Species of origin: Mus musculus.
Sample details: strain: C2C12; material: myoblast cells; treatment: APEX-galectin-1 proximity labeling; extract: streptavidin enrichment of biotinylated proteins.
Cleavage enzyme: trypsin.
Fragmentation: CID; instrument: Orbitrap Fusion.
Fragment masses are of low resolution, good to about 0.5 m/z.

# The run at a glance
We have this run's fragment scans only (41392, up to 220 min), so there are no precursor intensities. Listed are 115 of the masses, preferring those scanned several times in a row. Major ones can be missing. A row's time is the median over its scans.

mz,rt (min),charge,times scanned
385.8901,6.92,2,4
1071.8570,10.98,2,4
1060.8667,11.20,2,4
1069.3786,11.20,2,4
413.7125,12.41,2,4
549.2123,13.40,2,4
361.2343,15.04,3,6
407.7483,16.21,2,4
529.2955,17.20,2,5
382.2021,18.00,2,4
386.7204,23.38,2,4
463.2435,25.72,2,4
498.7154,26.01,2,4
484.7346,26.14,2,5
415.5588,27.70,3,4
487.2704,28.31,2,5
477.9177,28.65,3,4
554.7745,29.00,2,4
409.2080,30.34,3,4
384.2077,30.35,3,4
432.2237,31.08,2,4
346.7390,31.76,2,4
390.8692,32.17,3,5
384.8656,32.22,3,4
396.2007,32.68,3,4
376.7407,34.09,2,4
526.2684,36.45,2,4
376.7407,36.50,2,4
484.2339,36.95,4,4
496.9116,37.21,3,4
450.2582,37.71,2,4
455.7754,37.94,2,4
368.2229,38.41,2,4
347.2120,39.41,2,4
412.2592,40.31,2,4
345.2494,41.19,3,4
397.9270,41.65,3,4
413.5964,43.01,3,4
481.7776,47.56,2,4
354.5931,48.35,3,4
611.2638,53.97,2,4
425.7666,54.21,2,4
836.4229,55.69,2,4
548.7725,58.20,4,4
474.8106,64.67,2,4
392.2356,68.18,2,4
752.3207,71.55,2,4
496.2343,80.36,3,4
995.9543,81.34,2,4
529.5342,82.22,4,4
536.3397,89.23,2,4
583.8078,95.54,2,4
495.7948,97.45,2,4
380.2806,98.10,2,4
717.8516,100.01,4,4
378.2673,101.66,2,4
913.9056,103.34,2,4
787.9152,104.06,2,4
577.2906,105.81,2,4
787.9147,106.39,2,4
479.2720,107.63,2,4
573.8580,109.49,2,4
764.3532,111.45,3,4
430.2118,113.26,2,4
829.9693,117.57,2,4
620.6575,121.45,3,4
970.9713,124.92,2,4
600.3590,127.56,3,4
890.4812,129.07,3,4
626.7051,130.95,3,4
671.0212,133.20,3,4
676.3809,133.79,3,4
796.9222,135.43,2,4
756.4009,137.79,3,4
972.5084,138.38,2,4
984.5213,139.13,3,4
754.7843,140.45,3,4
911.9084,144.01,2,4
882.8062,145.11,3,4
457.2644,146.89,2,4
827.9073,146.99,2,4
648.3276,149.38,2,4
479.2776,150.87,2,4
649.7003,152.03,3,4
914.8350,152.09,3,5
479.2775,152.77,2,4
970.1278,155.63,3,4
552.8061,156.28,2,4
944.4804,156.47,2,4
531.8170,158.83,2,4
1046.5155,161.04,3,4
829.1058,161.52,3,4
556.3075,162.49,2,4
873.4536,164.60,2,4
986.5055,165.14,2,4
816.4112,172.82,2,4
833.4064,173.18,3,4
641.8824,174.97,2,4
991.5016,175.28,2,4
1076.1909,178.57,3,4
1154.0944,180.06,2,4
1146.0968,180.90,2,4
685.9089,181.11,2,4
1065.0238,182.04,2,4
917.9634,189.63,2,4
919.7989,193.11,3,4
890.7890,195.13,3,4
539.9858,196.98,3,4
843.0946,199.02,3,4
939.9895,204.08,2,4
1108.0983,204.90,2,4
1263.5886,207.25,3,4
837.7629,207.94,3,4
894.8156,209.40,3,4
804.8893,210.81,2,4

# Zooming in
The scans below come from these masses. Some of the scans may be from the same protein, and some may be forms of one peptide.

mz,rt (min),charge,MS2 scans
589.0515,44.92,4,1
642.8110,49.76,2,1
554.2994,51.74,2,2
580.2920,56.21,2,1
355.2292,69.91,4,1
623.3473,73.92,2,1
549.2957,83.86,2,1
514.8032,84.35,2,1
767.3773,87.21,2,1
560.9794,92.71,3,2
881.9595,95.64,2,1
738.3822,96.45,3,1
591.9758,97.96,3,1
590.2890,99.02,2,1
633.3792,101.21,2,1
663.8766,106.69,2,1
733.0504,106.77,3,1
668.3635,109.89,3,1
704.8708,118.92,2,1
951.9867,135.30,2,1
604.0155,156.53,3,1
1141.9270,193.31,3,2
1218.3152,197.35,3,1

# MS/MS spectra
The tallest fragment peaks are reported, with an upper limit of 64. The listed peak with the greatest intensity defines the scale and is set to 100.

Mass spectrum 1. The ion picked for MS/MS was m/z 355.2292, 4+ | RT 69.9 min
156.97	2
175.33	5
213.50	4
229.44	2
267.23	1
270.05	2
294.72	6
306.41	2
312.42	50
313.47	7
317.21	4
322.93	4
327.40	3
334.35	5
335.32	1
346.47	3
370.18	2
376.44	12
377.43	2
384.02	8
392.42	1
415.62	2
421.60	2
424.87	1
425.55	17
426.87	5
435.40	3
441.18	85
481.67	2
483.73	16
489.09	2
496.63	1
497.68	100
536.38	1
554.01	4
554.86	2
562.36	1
Fragment matches:
ion	m/z
y1	175.33
b2^2	229.44
y2	312.42
y3	425.55
b6^2	441.18
b7^2	497.68
b8^2	554.01
Peptide call: [+229.1629]-ARPVINILHR [0.98]

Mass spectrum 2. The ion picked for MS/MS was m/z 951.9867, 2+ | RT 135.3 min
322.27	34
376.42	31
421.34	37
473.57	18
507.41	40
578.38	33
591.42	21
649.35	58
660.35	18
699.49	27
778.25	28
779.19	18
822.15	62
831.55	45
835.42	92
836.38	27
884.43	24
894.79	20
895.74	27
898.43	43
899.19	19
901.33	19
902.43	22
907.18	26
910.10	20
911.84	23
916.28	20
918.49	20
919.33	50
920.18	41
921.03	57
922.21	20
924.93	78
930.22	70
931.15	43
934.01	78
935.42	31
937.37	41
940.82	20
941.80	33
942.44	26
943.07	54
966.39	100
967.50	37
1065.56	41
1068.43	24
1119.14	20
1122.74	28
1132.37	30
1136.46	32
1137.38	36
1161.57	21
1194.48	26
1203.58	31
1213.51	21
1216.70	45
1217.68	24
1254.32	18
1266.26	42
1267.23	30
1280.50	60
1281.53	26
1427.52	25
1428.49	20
Fragment matches:
ion	m/z
y1	376.42
y2	507.41
y3	578.38
y4	649.35
y5	778.25
y5 13C	779.19
y14^2	831.55
y6	835.42
y6 13C	836.38
y15^2	895.74
b9	937.37
prec-H2O^2	943.07
y7	966.39
y7 13C	967.50
y8	1065.56
b10	1068.43
b12	1254.32
y11	1280.50
y11 13C	1281.53
y12	1427.52
y12 13C	1428.49
Peptide call: LQSFFGGTVMGEAAMK[+229.1629] [0.99]

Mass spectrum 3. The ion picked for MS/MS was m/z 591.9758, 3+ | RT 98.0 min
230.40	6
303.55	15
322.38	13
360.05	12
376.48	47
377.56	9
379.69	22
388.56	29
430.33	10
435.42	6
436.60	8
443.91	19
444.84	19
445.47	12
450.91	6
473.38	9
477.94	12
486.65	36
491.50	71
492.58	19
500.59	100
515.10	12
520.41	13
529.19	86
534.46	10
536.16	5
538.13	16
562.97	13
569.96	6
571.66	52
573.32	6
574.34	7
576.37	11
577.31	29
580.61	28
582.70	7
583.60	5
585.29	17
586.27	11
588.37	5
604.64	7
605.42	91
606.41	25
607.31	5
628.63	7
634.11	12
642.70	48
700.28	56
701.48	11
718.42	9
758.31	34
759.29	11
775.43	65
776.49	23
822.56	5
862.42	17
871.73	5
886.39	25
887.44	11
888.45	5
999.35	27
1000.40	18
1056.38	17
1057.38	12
Fragment matches:
ion	m/z
y1	376.48
y1 13C	377.56
b7^2	443.91
y6^2	444.84
y2-H2O	473.38
y2	491.50
y2 13C	492.58
b8^2	500.59
b9^2	529.19
y7^2	538.13
b10-H2O^2	576.37
b10^2	585.29
y3-NH3	588.37
y3	605.42
y3 13C	606.41
b11^2	642.70
b6 or b12^2	700.28
y4	718.42
y5	775.43
y5 13C	776.49
b7	886.39
b7 13C	887.44
b8	999.35
b8 13C	1000.40
b9	1056.38
b9 13C	1057.38
Peptide call: VGHDYQWIGLNDK[+229.1629] [0.99]

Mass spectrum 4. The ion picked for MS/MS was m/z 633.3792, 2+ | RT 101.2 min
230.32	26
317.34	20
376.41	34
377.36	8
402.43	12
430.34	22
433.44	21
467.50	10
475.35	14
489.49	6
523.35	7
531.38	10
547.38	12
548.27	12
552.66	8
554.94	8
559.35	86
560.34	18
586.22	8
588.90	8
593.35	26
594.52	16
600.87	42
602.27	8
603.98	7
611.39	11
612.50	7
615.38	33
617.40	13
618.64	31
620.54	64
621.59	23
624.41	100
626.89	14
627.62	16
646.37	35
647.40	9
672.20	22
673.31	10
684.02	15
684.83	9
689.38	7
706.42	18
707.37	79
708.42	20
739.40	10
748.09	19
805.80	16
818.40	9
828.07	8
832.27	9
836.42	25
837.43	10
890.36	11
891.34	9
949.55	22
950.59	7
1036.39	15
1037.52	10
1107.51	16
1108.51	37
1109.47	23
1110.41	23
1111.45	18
Fragment matches:
ion	m/z
b1	317.34
y1	376.41
y1 13C	377.36
a2	402.43
b2	430.34
y6^2	475.35
y2	523.35
a3	531.38
b3	559.35
b3 13C	560.34
y3	620.54
y3 13C	621.59
prec-H2O^2	624.41
b4	646.37
b4 13C	647.40
y4-H2O	689.38
y4	707.37
y4 13C	708.42
y5	836.42
y5 13C	837.43
b6	890.36
y6	949.55
y6 13C	950.59
Peptide call: [+229.1629]-SIESPFK[+229.1629] [0.98]

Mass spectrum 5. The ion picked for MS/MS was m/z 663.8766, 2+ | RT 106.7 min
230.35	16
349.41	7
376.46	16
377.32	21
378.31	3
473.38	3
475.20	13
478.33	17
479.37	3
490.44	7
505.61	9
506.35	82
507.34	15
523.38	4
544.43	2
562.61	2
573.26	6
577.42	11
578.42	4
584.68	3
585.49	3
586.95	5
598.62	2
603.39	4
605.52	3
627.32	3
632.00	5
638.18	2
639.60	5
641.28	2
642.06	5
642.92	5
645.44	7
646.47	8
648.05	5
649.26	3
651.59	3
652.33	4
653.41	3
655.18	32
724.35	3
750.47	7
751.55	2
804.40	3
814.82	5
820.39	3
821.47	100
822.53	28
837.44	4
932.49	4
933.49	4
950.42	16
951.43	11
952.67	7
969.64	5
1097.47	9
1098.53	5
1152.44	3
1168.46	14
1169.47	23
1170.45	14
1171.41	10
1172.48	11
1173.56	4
Fragment matches:
ion	m/z
a1	349.41
y1	376.46
b1	377.32
b1 13C	378.31
y2-NH3	473.38
a2	478.33
y2	490.44
b2	506.35
b2 13C	507.34
y3	577.42
y3 13C	578.42
b3-H2O	585.49
b3	603.39
prec-H2O^2	655.18
y4	724.35
b4	750.47
b4 13C	751.55
y5	821.47
y5 13C	822.53
b5	837.44
y6-H2O	932.49
y6	950.42
Peptide call: [+229.1629]-FEPFSNK[+229.1629] [0.99]

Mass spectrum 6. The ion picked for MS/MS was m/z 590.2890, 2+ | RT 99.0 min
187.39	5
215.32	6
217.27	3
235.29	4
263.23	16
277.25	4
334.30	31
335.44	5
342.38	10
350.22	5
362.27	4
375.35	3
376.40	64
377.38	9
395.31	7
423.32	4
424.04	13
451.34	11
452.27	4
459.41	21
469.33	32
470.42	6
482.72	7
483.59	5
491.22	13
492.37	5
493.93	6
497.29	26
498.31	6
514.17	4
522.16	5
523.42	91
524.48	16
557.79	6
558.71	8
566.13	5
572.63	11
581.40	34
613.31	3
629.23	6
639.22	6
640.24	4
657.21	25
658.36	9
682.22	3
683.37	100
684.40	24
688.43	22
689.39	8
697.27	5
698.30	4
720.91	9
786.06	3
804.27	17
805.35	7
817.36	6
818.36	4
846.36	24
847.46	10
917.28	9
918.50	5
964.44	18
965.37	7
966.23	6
Fragment matches:
ion	m/z
a2	235.29
b2	263.23
b3	334.30
y1	376.40
y1 13C	377.38
y4^2	424.04
y5^2	459.41
b4	497.29
b4 13C	498.31
y2	523.42
y2 13C	524.48
prec-H2O^2	581.40
a5	629.23
b5-H2O	639.22
b5	657.21
b5 13C	658.36
y3	683.37
y3 13C	684.40
b6	804.27
b6 13C	805.35
y4	846.36
y4 13C	847.46
y5	917.28
Peptide call: FDAYC[+57.0215]FK[+229.1629] [0.95]

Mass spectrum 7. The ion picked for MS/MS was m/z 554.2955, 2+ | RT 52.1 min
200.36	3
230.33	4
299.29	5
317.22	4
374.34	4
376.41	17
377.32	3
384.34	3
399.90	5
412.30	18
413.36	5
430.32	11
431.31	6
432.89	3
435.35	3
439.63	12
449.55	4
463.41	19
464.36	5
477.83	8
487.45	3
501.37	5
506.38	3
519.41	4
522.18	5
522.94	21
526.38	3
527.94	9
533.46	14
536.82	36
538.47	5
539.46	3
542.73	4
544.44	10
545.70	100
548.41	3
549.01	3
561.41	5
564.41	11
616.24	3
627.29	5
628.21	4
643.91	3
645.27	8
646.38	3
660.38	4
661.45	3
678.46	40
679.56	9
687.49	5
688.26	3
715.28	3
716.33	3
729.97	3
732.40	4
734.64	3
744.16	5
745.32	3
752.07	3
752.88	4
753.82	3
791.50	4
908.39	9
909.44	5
Fragment matches:
ion	m/z
b3	317.22
y1	376.41
y1 13C	377.32
b4-H2O	412.30
b4	430.32
y2	463.41
y2 13C	464.36
b5-H2O	526.38
b5	544.44
prec-H2O^2	545.70
y3	564.41
b6-H2O	627.29
b6	645.27
b6 13C	646.38
y4-H2O	660.38
y4	678.46
y4 13C	679.56
b7-NH3	715.28
b7	732.40
y5	791.50
Peptide call: DNSINTSK[+229.1629] [0.99]

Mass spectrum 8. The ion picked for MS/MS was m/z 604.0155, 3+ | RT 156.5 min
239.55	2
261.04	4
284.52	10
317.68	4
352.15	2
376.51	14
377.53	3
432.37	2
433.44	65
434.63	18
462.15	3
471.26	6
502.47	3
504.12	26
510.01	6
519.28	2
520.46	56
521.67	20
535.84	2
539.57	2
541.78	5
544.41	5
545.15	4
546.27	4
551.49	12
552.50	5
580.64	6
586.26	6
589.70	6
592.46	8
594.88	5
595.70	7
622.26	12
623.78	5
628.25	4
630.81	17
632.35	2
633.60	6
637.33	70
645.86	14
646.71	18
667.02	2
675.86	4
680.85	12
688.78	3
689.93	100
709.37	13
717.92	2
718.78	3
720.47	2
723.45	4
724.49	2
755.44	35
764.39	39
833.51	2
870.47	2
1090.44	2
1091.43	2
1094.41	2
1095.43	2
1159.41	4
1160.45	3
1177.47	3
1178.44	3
Fragment matches:
ion	m/z
b3	284.52
y1	376.51
y1 13C	377.53
y2	433.44
y2 13C	434.63
y3-H2O	502.47
y3	520.46
y8^2	544.41
b6	551.49
b6 13C	552.50
y9^2	594.88
y10^2	630.81
y4	633.60
b13-H2O^2	637.33
b13^2	645.86
y5	720.47
b8	723.45
b8 13C	724.49
y13^2	764.39
Peptide call: LGLPGLATFGYSLSGK[+229.1629] [0.99]

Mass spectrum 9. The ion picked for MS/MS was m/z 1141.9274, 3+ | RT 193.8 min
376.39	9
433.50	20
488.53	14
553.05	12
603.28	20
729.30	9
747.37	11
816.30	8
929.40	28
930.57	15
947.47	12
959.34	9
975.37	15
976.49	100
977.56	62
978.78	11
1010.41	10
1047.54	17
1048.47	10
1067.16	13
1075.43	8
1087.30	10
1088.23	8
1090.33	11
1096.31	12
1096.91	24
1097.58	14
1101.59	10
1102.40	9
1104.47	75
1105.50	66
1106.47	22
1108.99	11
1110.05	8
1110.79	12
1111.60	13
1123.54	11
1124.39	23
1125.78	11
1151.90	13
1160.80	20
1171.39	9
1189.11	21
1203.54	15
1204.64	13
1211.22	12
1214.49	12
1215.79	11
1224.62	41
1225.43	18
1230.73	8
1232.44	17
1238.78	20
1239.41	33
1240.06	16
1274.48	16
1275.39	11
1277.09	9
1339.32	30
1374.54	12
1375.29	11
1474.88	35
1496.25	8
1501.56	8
Fragment matches:
ion	m/z
y4	603.28
b8-H2O	729.30
b8	747.37
b9-H2O	816.30
b10-H2O	929.40
b10-H2O 13C	930.57
b10	947.47
y17^2	975.37
y7	976.49
y7 13C	977.56
y8	1047.54
y8 13C	1048.47
b21^2	1075.43
y19^2	1096.91
y9	1104.47
y9 13C	1105.50
b23^2	1160.80
b24^2	1189.11
y10	1203.54
y10 13C	1204.64
b13-H2O	1214.49
b25^2	1224.62
b13	1232.44
y22^2	1239.41
y11	1274.48
y11 13C	1275.39
y24^2	1339.32
y25^2	1374.54
y27^2	1474.88
b30^2	1496.25
Peptide call: SAFGISIASIGDINQDGFQDIAVGAPFEGLGK[+229.1629] [0.90]

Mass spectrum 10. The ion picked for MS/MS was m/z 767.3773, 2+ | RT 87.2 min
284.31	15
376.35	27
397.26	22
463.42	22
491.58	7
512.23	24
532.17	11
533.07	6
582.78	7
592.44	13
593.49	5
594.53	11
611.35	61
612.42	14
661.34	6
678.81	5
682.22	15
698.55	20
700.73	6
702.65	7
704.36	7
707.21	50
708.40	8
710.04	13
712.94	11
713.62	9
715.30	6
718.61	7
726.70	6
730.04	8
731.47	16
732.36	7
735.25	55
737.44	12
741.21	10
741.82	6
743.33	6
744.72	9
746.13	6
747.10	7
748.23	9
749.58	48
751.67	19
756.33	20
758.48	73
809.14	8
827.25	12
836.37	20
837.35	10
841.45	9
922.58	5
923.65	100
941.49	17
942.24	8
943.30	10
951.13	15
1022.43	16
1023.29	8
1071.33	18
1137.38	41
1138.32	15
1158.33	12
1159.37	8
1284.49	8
Fragment matches:
ion	m/z
b3	284.31
y1	376.35
b4	397.26
y2	463.42
b5	512.23
y3	592.44
b6	611.35
b6 13C	612.42
y10^2	661.34
b7	698.55
y4	707.21
y4 13C	708.40
y11^2	710.04
prec-H2O^2	758.48
b8	827.25
y5	836.37
y5 13C	837.35
y6	923.65
y7	1022.43
y7 13C	1023.29
b10	1071.33
y8	1137.38
y8 13C	1138.32
b11	1158.33
b11 13C	1159.37
Peptide call: DPALDVSEDESK[+229.1629] [0.99]

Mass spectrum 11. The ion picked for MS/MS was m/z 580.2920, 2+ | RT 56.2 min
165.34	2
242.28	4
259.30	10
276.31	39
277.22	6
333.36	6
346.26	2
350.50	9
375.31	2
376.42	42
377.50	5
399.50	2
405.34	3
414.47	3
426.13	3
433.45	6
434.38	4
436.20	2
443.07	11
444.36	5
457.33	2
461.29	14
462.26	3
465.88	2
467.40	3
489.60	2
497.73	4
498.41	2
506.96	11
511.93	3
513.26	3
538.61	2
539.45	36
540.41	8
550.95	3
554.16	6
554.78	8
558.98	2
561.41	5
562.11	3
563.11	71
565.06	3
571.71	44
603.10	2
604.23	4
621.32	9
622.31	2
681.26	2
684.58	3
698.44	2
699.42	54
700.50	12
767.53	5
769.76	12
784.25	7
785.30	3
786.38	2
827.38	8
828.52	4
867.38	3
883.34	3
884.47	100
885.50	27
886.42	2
Fragment matches:
ion	m/z
b2-NH3	259.30
b2	276.31
b3	333.36
y1	376.42
y1 13C	377.50
y5^2	443.07
b4-NH3	444.36
b4	461.29
b4 13C	462.26
y6^2	506.96
y2	539.45
y2 13C	540.41
prec-H2O^2	571.71
b5-NH3	604.23
b5	621.32
b5 13C	622.31
y3	699.42
y3 13C	700.50
b6	784.25
b6 13C	785.30
y4	827.38
y4 13C	828.52
y5	884.47
y5 13C	885.50
Peptide call: FQGQC[+57.0215]YK[+229.1629] [0.99]

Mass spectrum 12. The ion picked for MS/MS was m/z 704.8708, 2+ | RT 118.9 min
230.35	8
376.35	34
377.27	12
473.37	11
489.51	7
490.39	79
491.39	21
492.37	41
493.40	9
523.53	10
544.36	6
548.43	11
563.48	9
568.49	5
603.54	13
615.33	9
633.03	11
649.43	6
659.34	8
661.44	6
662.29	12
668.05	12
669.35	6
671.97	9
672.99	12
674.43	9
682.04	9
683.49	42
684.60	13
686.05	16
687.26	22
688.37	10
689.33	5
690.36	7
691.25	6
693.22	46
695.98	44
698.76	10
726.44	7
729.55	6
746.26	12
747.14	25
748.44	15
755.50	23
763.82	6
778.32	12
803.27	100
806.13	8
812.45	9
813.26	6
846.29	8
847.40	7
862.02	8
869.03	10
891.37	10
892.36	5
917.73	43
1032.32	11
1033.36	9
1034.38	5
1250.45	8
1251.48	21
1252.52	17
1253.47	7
Compared with scan 6, this peptide measures about 229.16 Da heavier. Recurring here: scan 6's y1, y2, y3 and y5. Moved by the same mass: that scan's b2 to 492.37, b3 to 563.48, b4 to 726.44.
Fragment matches:
ion	m/z
y1	376.35
b2	492.37
b2 13C	493.40
y2	523.53
b3	563.48
y3	683.49
y3 13C	684.60
prec-H2O^2	695.98
b4	726.44
y5	917.73
Peptide call: [+229.1629]-FDAYC[+57.0215]FK[+229.1629] [0.98]

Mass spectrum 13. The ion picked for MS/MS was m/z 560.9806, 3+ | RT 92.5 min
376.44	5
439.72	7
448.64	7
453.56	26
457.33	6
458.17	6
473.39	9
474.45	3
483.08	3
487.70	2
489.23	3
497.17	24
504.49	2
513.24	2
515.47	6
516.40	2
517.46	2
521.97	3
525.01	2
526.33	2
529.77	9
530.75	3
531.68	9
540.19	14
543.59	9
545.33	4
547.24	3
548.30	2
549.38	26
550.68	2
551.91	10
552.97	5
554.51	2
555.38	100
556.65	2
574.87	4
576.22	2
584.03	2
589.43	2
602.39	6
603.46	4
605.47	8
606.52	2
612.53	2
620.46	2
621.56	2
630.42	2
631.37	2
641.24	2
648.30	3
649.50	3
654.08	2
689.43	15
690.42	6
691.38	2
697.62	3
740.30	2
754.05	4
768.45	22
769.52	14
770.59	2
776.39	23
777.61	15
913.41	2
Fragment matches:
ion	m/z
b5^2	453.56
y9^2	457.33
b6^2 or y5-H2O	497.17
y5	515.47
y5 13C	516.40
y10-H2O^2	529.77
b7^2	540.19
prec-H2O^3	555.38
y6	602.39
b3	605.47
b3 13C	606.52
y7	689.43
y7 13C	690.42
b12^2	754.05
b4	768.45
b4 13C	769.52
y8	776.39
Peptide call: [+229.1629]-VYIYHSSSGGLLR [0.99]

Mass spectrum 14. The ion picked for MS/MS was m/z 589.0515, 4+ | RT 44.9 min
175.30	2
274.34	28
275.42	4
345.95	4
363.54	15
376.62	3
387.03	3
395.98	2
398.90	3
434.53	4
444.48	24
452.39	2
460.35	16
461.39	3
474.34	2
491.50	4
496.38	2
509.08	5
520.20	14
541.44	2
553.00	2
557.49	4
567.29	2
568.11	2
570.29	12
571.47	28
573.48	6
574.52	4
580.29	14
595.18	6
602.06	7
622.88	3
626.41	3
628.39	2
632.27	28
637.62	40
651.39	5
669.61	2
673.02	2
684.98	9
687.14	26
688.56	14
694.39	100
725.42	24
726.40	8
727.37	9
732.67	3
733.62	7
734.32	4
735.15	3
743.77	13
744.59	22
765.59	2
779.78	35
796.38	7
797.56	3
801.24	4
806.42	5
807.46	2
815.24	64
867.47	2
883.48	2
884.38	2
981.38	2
Fragment matches:
ion	m/z
y1	175.30
y2	274.34
y6^2	363.54
b5^2	444.48
y4	460.35
y4 13C	461.39
y9^2	491.50
b12^3	520.20
y5-H2O	570.29
b15^3	632.27
b9^2	637.62
b10^2	687.14
b17^3	694.39
y6	725.42
y6 13C	726.40
b18^3	727.37
b11^2	743.77
b12^2	779.78
y7	796.38
y7 13C	797.56
b13^2	815.24
y8	867.47
b14^2	883.48
Peptide call: [+229.1629]-KREEDEEGAVNAAHQGEVR [0.75] or K[+229.1629]REEDEEGAVNAAHQGEVR [0.15]

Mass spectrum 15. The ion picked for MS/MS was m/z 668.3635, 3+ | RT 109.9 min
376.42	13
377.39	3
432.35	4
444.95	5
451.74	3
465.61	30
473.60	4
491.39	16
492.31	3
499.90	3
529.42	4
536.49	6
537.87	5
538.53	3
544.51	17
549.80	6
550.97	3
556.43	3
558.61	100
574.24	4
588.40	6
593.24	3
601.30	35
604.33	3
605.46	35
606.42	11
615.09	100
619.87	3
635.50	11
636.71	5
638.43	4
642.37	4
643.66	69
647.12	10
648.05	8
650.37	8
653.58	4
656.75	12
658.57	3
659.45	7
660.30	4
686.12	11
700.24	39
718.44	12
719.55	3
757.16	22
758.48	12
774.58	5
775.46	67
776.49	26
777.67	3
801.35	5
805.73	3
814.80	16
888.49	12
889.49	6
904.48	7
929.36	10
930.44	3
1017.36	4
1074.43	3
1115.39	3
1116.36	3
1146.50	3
Relative to scan 3, this peptide measures about 229.16 Da heavier. Shared peaks include scan 3's y1, y2, y3, y4, y5, y6^2 and y7^2. Moved by the same mass, divided by the ion's charge: that scan's b7^2 to 558.61, b8^2 to 615.09, b9^2 to 643.66, b10^2 to 700.24, b11^2 to 757.16.
Fragment matches:
ion	m/z
y1	376.42
y1 13C	377.39
y6^2	444.95
b6^2	465.61
y2	491.39
y2 13C	492.31
y7^2	537.87
b7^2	558.61
y3	605.46
y3 13C	606.42
b8^2	615.09
b4	638.43
b9^2	643.66
b10^2	700.24
y4	718.44
y4 13C	719.55
b11^2	757.16
y5-NH3	758.48
y5	775.46
y5 13C	776.49
b5	801.35
b12^2	814.80
y6	888.49
y6 13C	889.49
b6	929.36
b6 13C	930.44
Peptide call: [+229.1629]-VGHDYQWIGLNDK[+229.1629] [0.99]

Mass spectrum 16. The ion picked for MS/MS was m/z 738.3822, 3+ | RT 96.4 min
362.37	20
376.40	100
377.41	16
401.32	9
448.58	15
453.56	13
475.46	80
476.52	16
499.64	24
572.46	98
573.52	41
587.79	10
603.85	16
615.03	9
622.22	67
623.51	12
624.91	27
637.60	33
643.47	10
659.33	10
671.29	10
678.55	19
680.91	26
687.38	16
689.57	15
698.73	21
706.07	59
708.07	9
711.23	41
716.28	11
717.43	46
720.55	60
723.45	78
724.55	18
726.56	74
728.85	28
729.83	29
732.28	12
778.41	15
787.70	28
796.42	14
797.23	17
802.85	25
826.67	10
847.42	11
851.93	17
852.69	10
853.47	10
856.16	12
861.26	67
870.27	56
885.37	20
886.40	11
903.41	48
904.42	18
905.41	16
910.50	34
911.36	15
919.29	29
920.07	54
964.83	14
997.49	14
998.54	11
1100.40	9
Fragment matches:
ion	m/z
y1	376.40
y1 13C	377.41
y2	475.46
y2 13C	476.52
y3	622.22
b14^2	689.57
y4	723.45
y4 13C	724.55
b16^2	796.42
y13^2	797.23
b17^2	870.27
b18-H2O^2	910.50
y16^2	964.83
Peptide call: VSVPTHPDDVGDASLTM[+15.9949]VK[+229.1629] [0.80]

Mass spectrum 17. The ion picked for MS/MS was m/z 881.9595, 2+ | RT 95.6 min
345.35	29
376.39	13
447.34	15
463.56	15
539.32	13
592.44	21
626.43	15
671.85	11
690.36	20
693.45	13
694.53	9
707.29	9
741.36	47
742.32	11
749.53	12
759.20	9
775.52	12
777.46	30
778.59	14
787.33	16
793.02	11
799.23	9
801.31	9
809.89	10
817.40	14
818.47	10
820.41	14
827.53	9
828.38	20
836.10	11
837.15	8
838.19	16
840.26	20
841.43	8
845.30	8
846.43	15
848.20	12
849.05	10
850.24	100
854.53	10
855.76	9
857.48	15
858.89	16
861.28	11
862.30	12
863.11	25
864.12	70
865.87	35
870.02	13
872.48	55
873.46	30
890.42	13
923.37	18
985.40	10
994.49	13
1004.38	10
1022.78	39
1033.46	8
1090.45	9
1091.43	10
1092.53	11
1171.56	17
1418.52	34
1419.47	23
Compared with scan 10, the neutral mass is about 229.16 Da heavier. The peaks in common include scan 10's y1, y3, y4, y6 and y7. Moved by the same mass: that scan's b4 to 626.43, b5 to 741.36, b6 to 840.26.
Fragment matches:
ion	m/z
b1	345.35
y1	376.39
y3	592.44
b4	626.43
y4-NH3	690.36
y4	707.29
b5	741.36
b5 13C	742.32
b6	840.26
b6 13C	841.43
prec-H2O^2	872.48
y6	923.37
y7	1022.78
b9	1171.56
y11	1418.52
y11 13C	1419.47
Peptide call: [+229.1629]-DPALDVSEDESK[+229.1629] [0.99]

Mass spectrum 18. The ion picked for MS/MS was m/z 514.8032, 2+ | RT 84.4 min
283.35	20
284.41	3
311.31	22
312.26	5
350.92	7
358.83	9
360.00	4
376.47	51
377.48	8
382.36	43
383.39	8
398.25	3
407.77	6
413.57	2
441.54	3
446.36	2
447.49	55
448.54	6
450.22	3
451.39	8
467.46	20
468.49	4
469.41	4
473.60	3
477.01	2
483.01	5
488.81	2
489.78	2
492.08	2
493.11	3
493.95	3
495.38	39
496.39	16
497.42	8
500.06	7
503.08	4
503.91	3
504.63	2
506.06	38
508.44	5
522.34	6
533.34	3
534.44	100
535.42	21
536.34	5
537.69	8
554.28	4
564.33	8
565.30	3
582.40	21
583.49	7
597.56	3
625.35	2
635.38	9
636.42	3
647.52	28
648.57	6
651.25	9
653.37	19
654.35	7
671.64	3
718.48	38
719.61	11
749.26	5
Fragment matches:
ion	m/z
a2	283.35
b2	311.31
y1	376.47
y1 13C	377.48
b3	382.36
b3 13C	383.39
y2	447.49
y2 13C	448.54
b4	495.38
b4 13C	496.39
prec-H2O^2	506.06
y3	534.44
y3 13C	535.42
b5-H2O	564.33
b5-H2O 13C	565.30
b5	582.40
b5 13C	583.49
b6-H2O	635.38
b6-H2O 13C	636.42
y4	647.52
y4 13C	648.57
b6	653.37
b6 13C	654.35
y5	718.48
y5 13C	719.61
Peptide call: FYALSAK[+229.1629] [0.99]

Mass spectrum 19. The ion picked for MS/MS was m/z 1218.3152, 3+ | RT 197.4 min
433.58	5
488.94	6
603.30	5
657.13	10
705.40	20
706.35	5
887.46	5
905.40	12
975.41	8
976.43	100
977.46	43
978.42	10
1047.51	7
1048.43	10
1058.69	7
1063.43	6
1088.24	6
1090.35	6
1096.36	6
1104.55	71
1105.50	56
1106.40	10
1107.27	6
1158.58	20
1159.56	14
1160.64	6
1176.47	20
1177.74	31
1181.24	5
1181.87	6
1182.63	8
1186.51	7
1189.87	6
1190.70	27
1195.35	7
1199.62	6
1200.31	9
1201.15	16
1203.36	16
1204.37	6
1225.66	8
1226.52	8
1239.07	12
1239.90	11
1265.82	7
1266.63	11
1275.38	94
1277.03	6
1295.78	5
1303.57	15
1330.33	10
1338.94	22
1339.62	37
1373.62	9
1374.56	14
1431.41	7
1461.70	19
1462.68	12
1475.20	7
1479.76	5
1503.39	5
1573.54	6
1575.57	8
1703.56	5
Compared with scan 9, this peptide measures about 229.16 Da heavier. The peaks in common include that scan's y4, y8, y9, y17^2, y22^2 and y25^2. Moved by the same mass, divided by the ion's charge: that scan's b10 to 1176.47, b13 to 1461.70, b23^2 to 1275.38, b24^2 to 1303.57.
Fragment matches:
ion	m/z
y4	603.30
b5	705.40
b5 13C	706.35
b7-H2O	887.46
b7	905.40
y17^2	975.41
y7 or b8	976.43
y8	1047.51
b9	1063.43
y19^2	1096.36
y9	1104.55
y9 13C	1105.50
b10-H2O	1158.58
b10-H2O 13C	1159.56
b10	1176.47
y10-NH3	1186.51
b22^2	1225.66
y22^2	1239.07
b23-H2O^2 or b23-NH3^2	1266.63
b23^2	1275.38
y23^2	1295.78
b24^2	1303.57
b25-H2O^2 or y24-H2O^2	1330.33
y24^2 or b25^2	1338.94
y25^2	1374.56
y26^2	1431.41
b13	1461.70
b13 13C	1462.68
Peptide call: [+229.1629]-SAFGISIASIGDINQDGFQDIAVGAPFEGLGK[+229.1629] [0.90]

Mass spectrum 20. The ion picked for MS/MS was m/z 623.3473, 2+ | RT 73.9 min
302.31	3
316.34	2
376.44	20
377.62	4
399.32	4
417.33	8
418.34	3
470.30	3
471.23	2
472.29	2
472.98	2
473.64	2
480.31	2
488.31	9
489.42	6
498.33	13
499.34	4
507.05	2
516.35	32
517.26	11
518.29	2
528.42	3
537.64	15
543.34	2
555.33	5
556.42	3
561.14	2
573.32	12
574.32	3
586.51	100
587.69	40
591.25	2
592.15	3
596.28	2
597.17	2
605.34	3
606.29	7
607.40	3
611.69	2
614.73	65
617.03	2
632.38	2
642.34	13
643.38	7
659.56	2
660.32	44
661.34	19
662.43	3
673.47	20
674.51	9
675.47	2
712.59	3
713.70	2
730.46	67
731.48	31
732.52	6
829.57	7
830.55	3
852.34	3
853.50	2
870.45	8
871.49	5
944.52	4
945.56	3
Fragment matches:
ion	m/z
b3	302.31
y1	376.44
y1 13C	377.62
b4-H2O	399.32
b4	417.33
b4 13C	418.34
a5	488.31
y2	489.42
b5-H2O	498.33
b5-H2O 13C	499.34
b5	516.35
b5 13C	517.26
y8^2	537.64
b6-H2O	555.33
b6	573.32
b6 13C	574.32
y3	586.51
y3 13C	587.69
prec-H2O^2	614.73
b7-H2O	642.34
b7-H2O 13C	643.38
b7	660.32
b7 13C	661.34
y4	673.47
y4 13C	674.51
y5-H2O	712.59
y5	730.46
y5 13C	731.48
y6	829.57
y6 13C	830.55
b9	870.45
b9 13C	871.49
y7	944.52
y7 13C	945.56
Peptide call: TAEDVGSPLK[+229.1629] [0.99]

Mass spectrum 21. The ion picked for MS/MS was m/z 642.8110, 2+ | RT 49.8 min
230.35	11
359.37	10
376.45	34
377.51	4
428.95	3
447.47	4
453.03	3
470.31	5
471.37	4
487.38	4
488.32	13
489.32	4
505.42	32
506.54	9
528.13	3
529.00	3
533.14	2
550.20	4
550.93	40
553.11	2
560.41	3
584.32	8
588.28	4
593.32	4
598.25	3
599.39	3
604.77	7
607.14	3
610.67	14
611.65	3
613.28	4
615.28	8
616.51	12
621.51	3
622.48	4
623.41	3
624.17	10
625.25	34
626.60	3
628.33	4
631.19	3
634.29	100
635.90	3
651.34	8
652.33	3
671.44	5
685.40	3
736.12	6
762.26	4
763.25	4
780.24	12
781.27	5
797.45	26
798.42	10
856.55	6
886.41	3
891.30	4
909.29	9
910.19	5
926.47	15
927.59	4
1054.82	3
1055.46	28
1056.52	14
Fragment matches:
ion	m/z
b2	230.35
b3 or y1-NH3	359.37
y1	376.45
y1 13C	377.51
b4-H2O	470.31
y2-H2O	487.38
b4 or y2-NH3	488.32
y2	505.42
y2 13C	506.54
y3-H2O	616.51
b5	651.34
b5 13C	652.33
b6-H2O	762.26
b6	780.24
b6 13C	781.27
y4	797.45
y4 13C	798.42
b7-H2O	891.30
b7	909.29
b7 13C	910.19
y5	926.47
y5 13C	927.59
y6	1055.46
y6 13C	1056.52
Peptide call: TQEEYEEK[+229.1629] [0.99]

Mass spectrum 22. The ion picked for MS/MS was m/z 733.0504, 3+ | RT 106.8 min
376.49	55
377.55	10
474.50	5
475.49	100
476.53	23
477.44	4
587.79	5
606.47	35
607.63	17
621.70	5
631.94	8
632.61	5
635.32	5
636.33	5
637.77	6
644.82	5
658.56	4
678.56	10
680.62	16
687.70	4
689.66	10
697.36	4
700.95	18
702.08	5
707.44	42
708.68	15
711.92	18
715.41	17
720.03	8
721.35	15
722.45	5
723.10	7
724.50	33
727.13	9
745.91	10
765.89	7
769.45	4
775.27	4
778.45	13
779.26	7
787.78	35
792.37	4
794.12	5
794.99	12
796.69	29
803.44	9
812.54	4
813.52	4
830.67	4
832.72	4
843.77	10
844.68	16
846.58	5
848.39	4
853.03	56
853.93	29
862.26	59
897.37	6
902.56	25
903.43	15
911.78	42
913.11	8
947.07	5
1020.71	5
Fragment matches:
ion	m/z
y1	376.49
y1 13C	377.55
y2	475.49
y2 13C	476.53
y3	606.47
y3 13C	607.63
b14-H2O^2	680.62
b14^2	689.66
y4	707.44
prec-H2O^3	727.13
b15^2	745.91
b16^2	796.69
b17-H2O^2	853.03
b17^2	862.26
b18-H2O^2	902.56
b18^2	911.78
Peptide call: VSVPTHPDDVGDASLTMVK[+229.1629] [0.35]

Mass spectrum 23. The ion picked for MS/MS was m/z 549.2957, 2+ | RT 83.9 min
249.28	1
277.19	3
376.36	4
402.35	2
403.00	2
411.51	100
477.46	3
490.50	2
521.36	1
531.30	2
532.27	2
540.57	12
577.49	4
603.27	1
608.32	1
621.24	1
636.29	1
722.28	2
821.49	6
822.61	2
Compared with scan 5, the neutral mass is about 229.16 Da lighter. The peaks in common include that scan's y1, y2, y3 and y5. Moved by the same mass: scan 5's b2 to 277.19, b4 to 521.36, b5 to 608.32.
Fragment matches:
ion	m/z
b2	277.19
y1	376.36
y5-H2O^2	402.35
y5^2	411.51
y2	490.50
b4	521.36
prec-H2O^2	540.57
y3	577.49
b5	608.32
y5	821.49
y5 13C	822.61
Peptide call: FEPFSNK[+229.1629] [0.98]

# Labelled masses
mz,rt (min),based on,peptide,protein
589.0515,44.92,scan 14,[+229.1629]-KREEDEEGAVNAAHQGEVR (site uncertain),a variant or close relative of Vcan
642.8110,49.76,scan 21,TQEEYEEK[+229.1629],Vcan
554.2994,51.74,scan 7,DNSINTSK[+229.1629],Vcan
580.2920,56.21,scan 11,FQGQC[+57.0215]YK[+229.1629],Vcan
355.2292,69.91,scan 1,[+229.1629]-ARPVINILHR,Itga3
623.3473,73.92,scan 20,TAEDVGSPLK[+229.1629],Itga3
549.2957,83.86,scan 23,FEPFSNK[+229.1629],Calr
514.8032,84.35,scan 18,FYALSAK[+229.1629],Calr
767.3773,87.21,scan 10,DPALDVSEDESK[+229.1629],Vcan
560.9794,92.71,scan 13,[+229.1629]-VYIYHSSSGGLLR,Itga3
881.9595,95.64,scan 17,[+229.1629]-DPALDVSEDESK[+229.1629],Vcan
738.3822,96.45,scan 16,VSVPTHPDDVGDASLTM[+15.9949]VK[+229.1629] (uncertain),"Vcan, if the peptide is right"
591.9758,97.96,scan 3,VGHDYQWIGLNDK[+229.1629],Vcan
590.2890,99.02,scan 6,FDAYC[+57.0215]FK[+229.1629],Vcan
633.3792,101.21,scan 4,[+229.1629]-SIESPFK[+229.1629],Vcan
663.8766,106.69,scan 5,[+229.1629]-FEPFSNK[+229.1629],Calr
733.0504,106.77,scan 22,VSVPTHPDDVGDASLTMVK[+229.1629] (only a guess),"Vcan, if the peptide is right"
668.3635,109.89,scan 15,[+229.1629]-VGHDYQWIGLNDK[+229.1629],Vcan
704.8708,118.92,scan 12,[+229.1629]-FDAYC[+57.0215]FK[+229.1629],Vcan
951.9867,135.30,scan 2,LQSFFGGTVMGEAAMK[+229.1629],Itga3
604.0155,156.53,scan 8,LGLPGLATFGYSLSGK[+229.1629],Itga3
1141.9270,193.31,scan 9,SAFGISIASIGDINQDGFQDIAVGAPFEGLGK[+229.1629],Itga3
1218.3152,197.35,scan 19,[+229.1629]-SAFGISIASIGDINQDGFQDIAVGAPFEGLGK[+229.1629],Itga3

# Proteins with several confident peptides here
- Scans 1, 2, 8, 9, 13, 19 and 20: 6 peptides of Integrin alpha-3 (Itga3, Q62470). These scans cover residues 368-412, 423-438, 463-472 and 773-798 of its 1053 residues.
- Scans 3, 4, 6, 7, 10, 11, 12, 14, 15, 17 and 21: 8 peptides of Versican core protein (Vcan, Q62059) or of its close relatives. Scans 16 and 22 may belong here too.
- Scans 5, 18 and 23: 2 peptides of Calreticulin (Calr, P14211). These scans cover residues 74-87 of its 416 residues.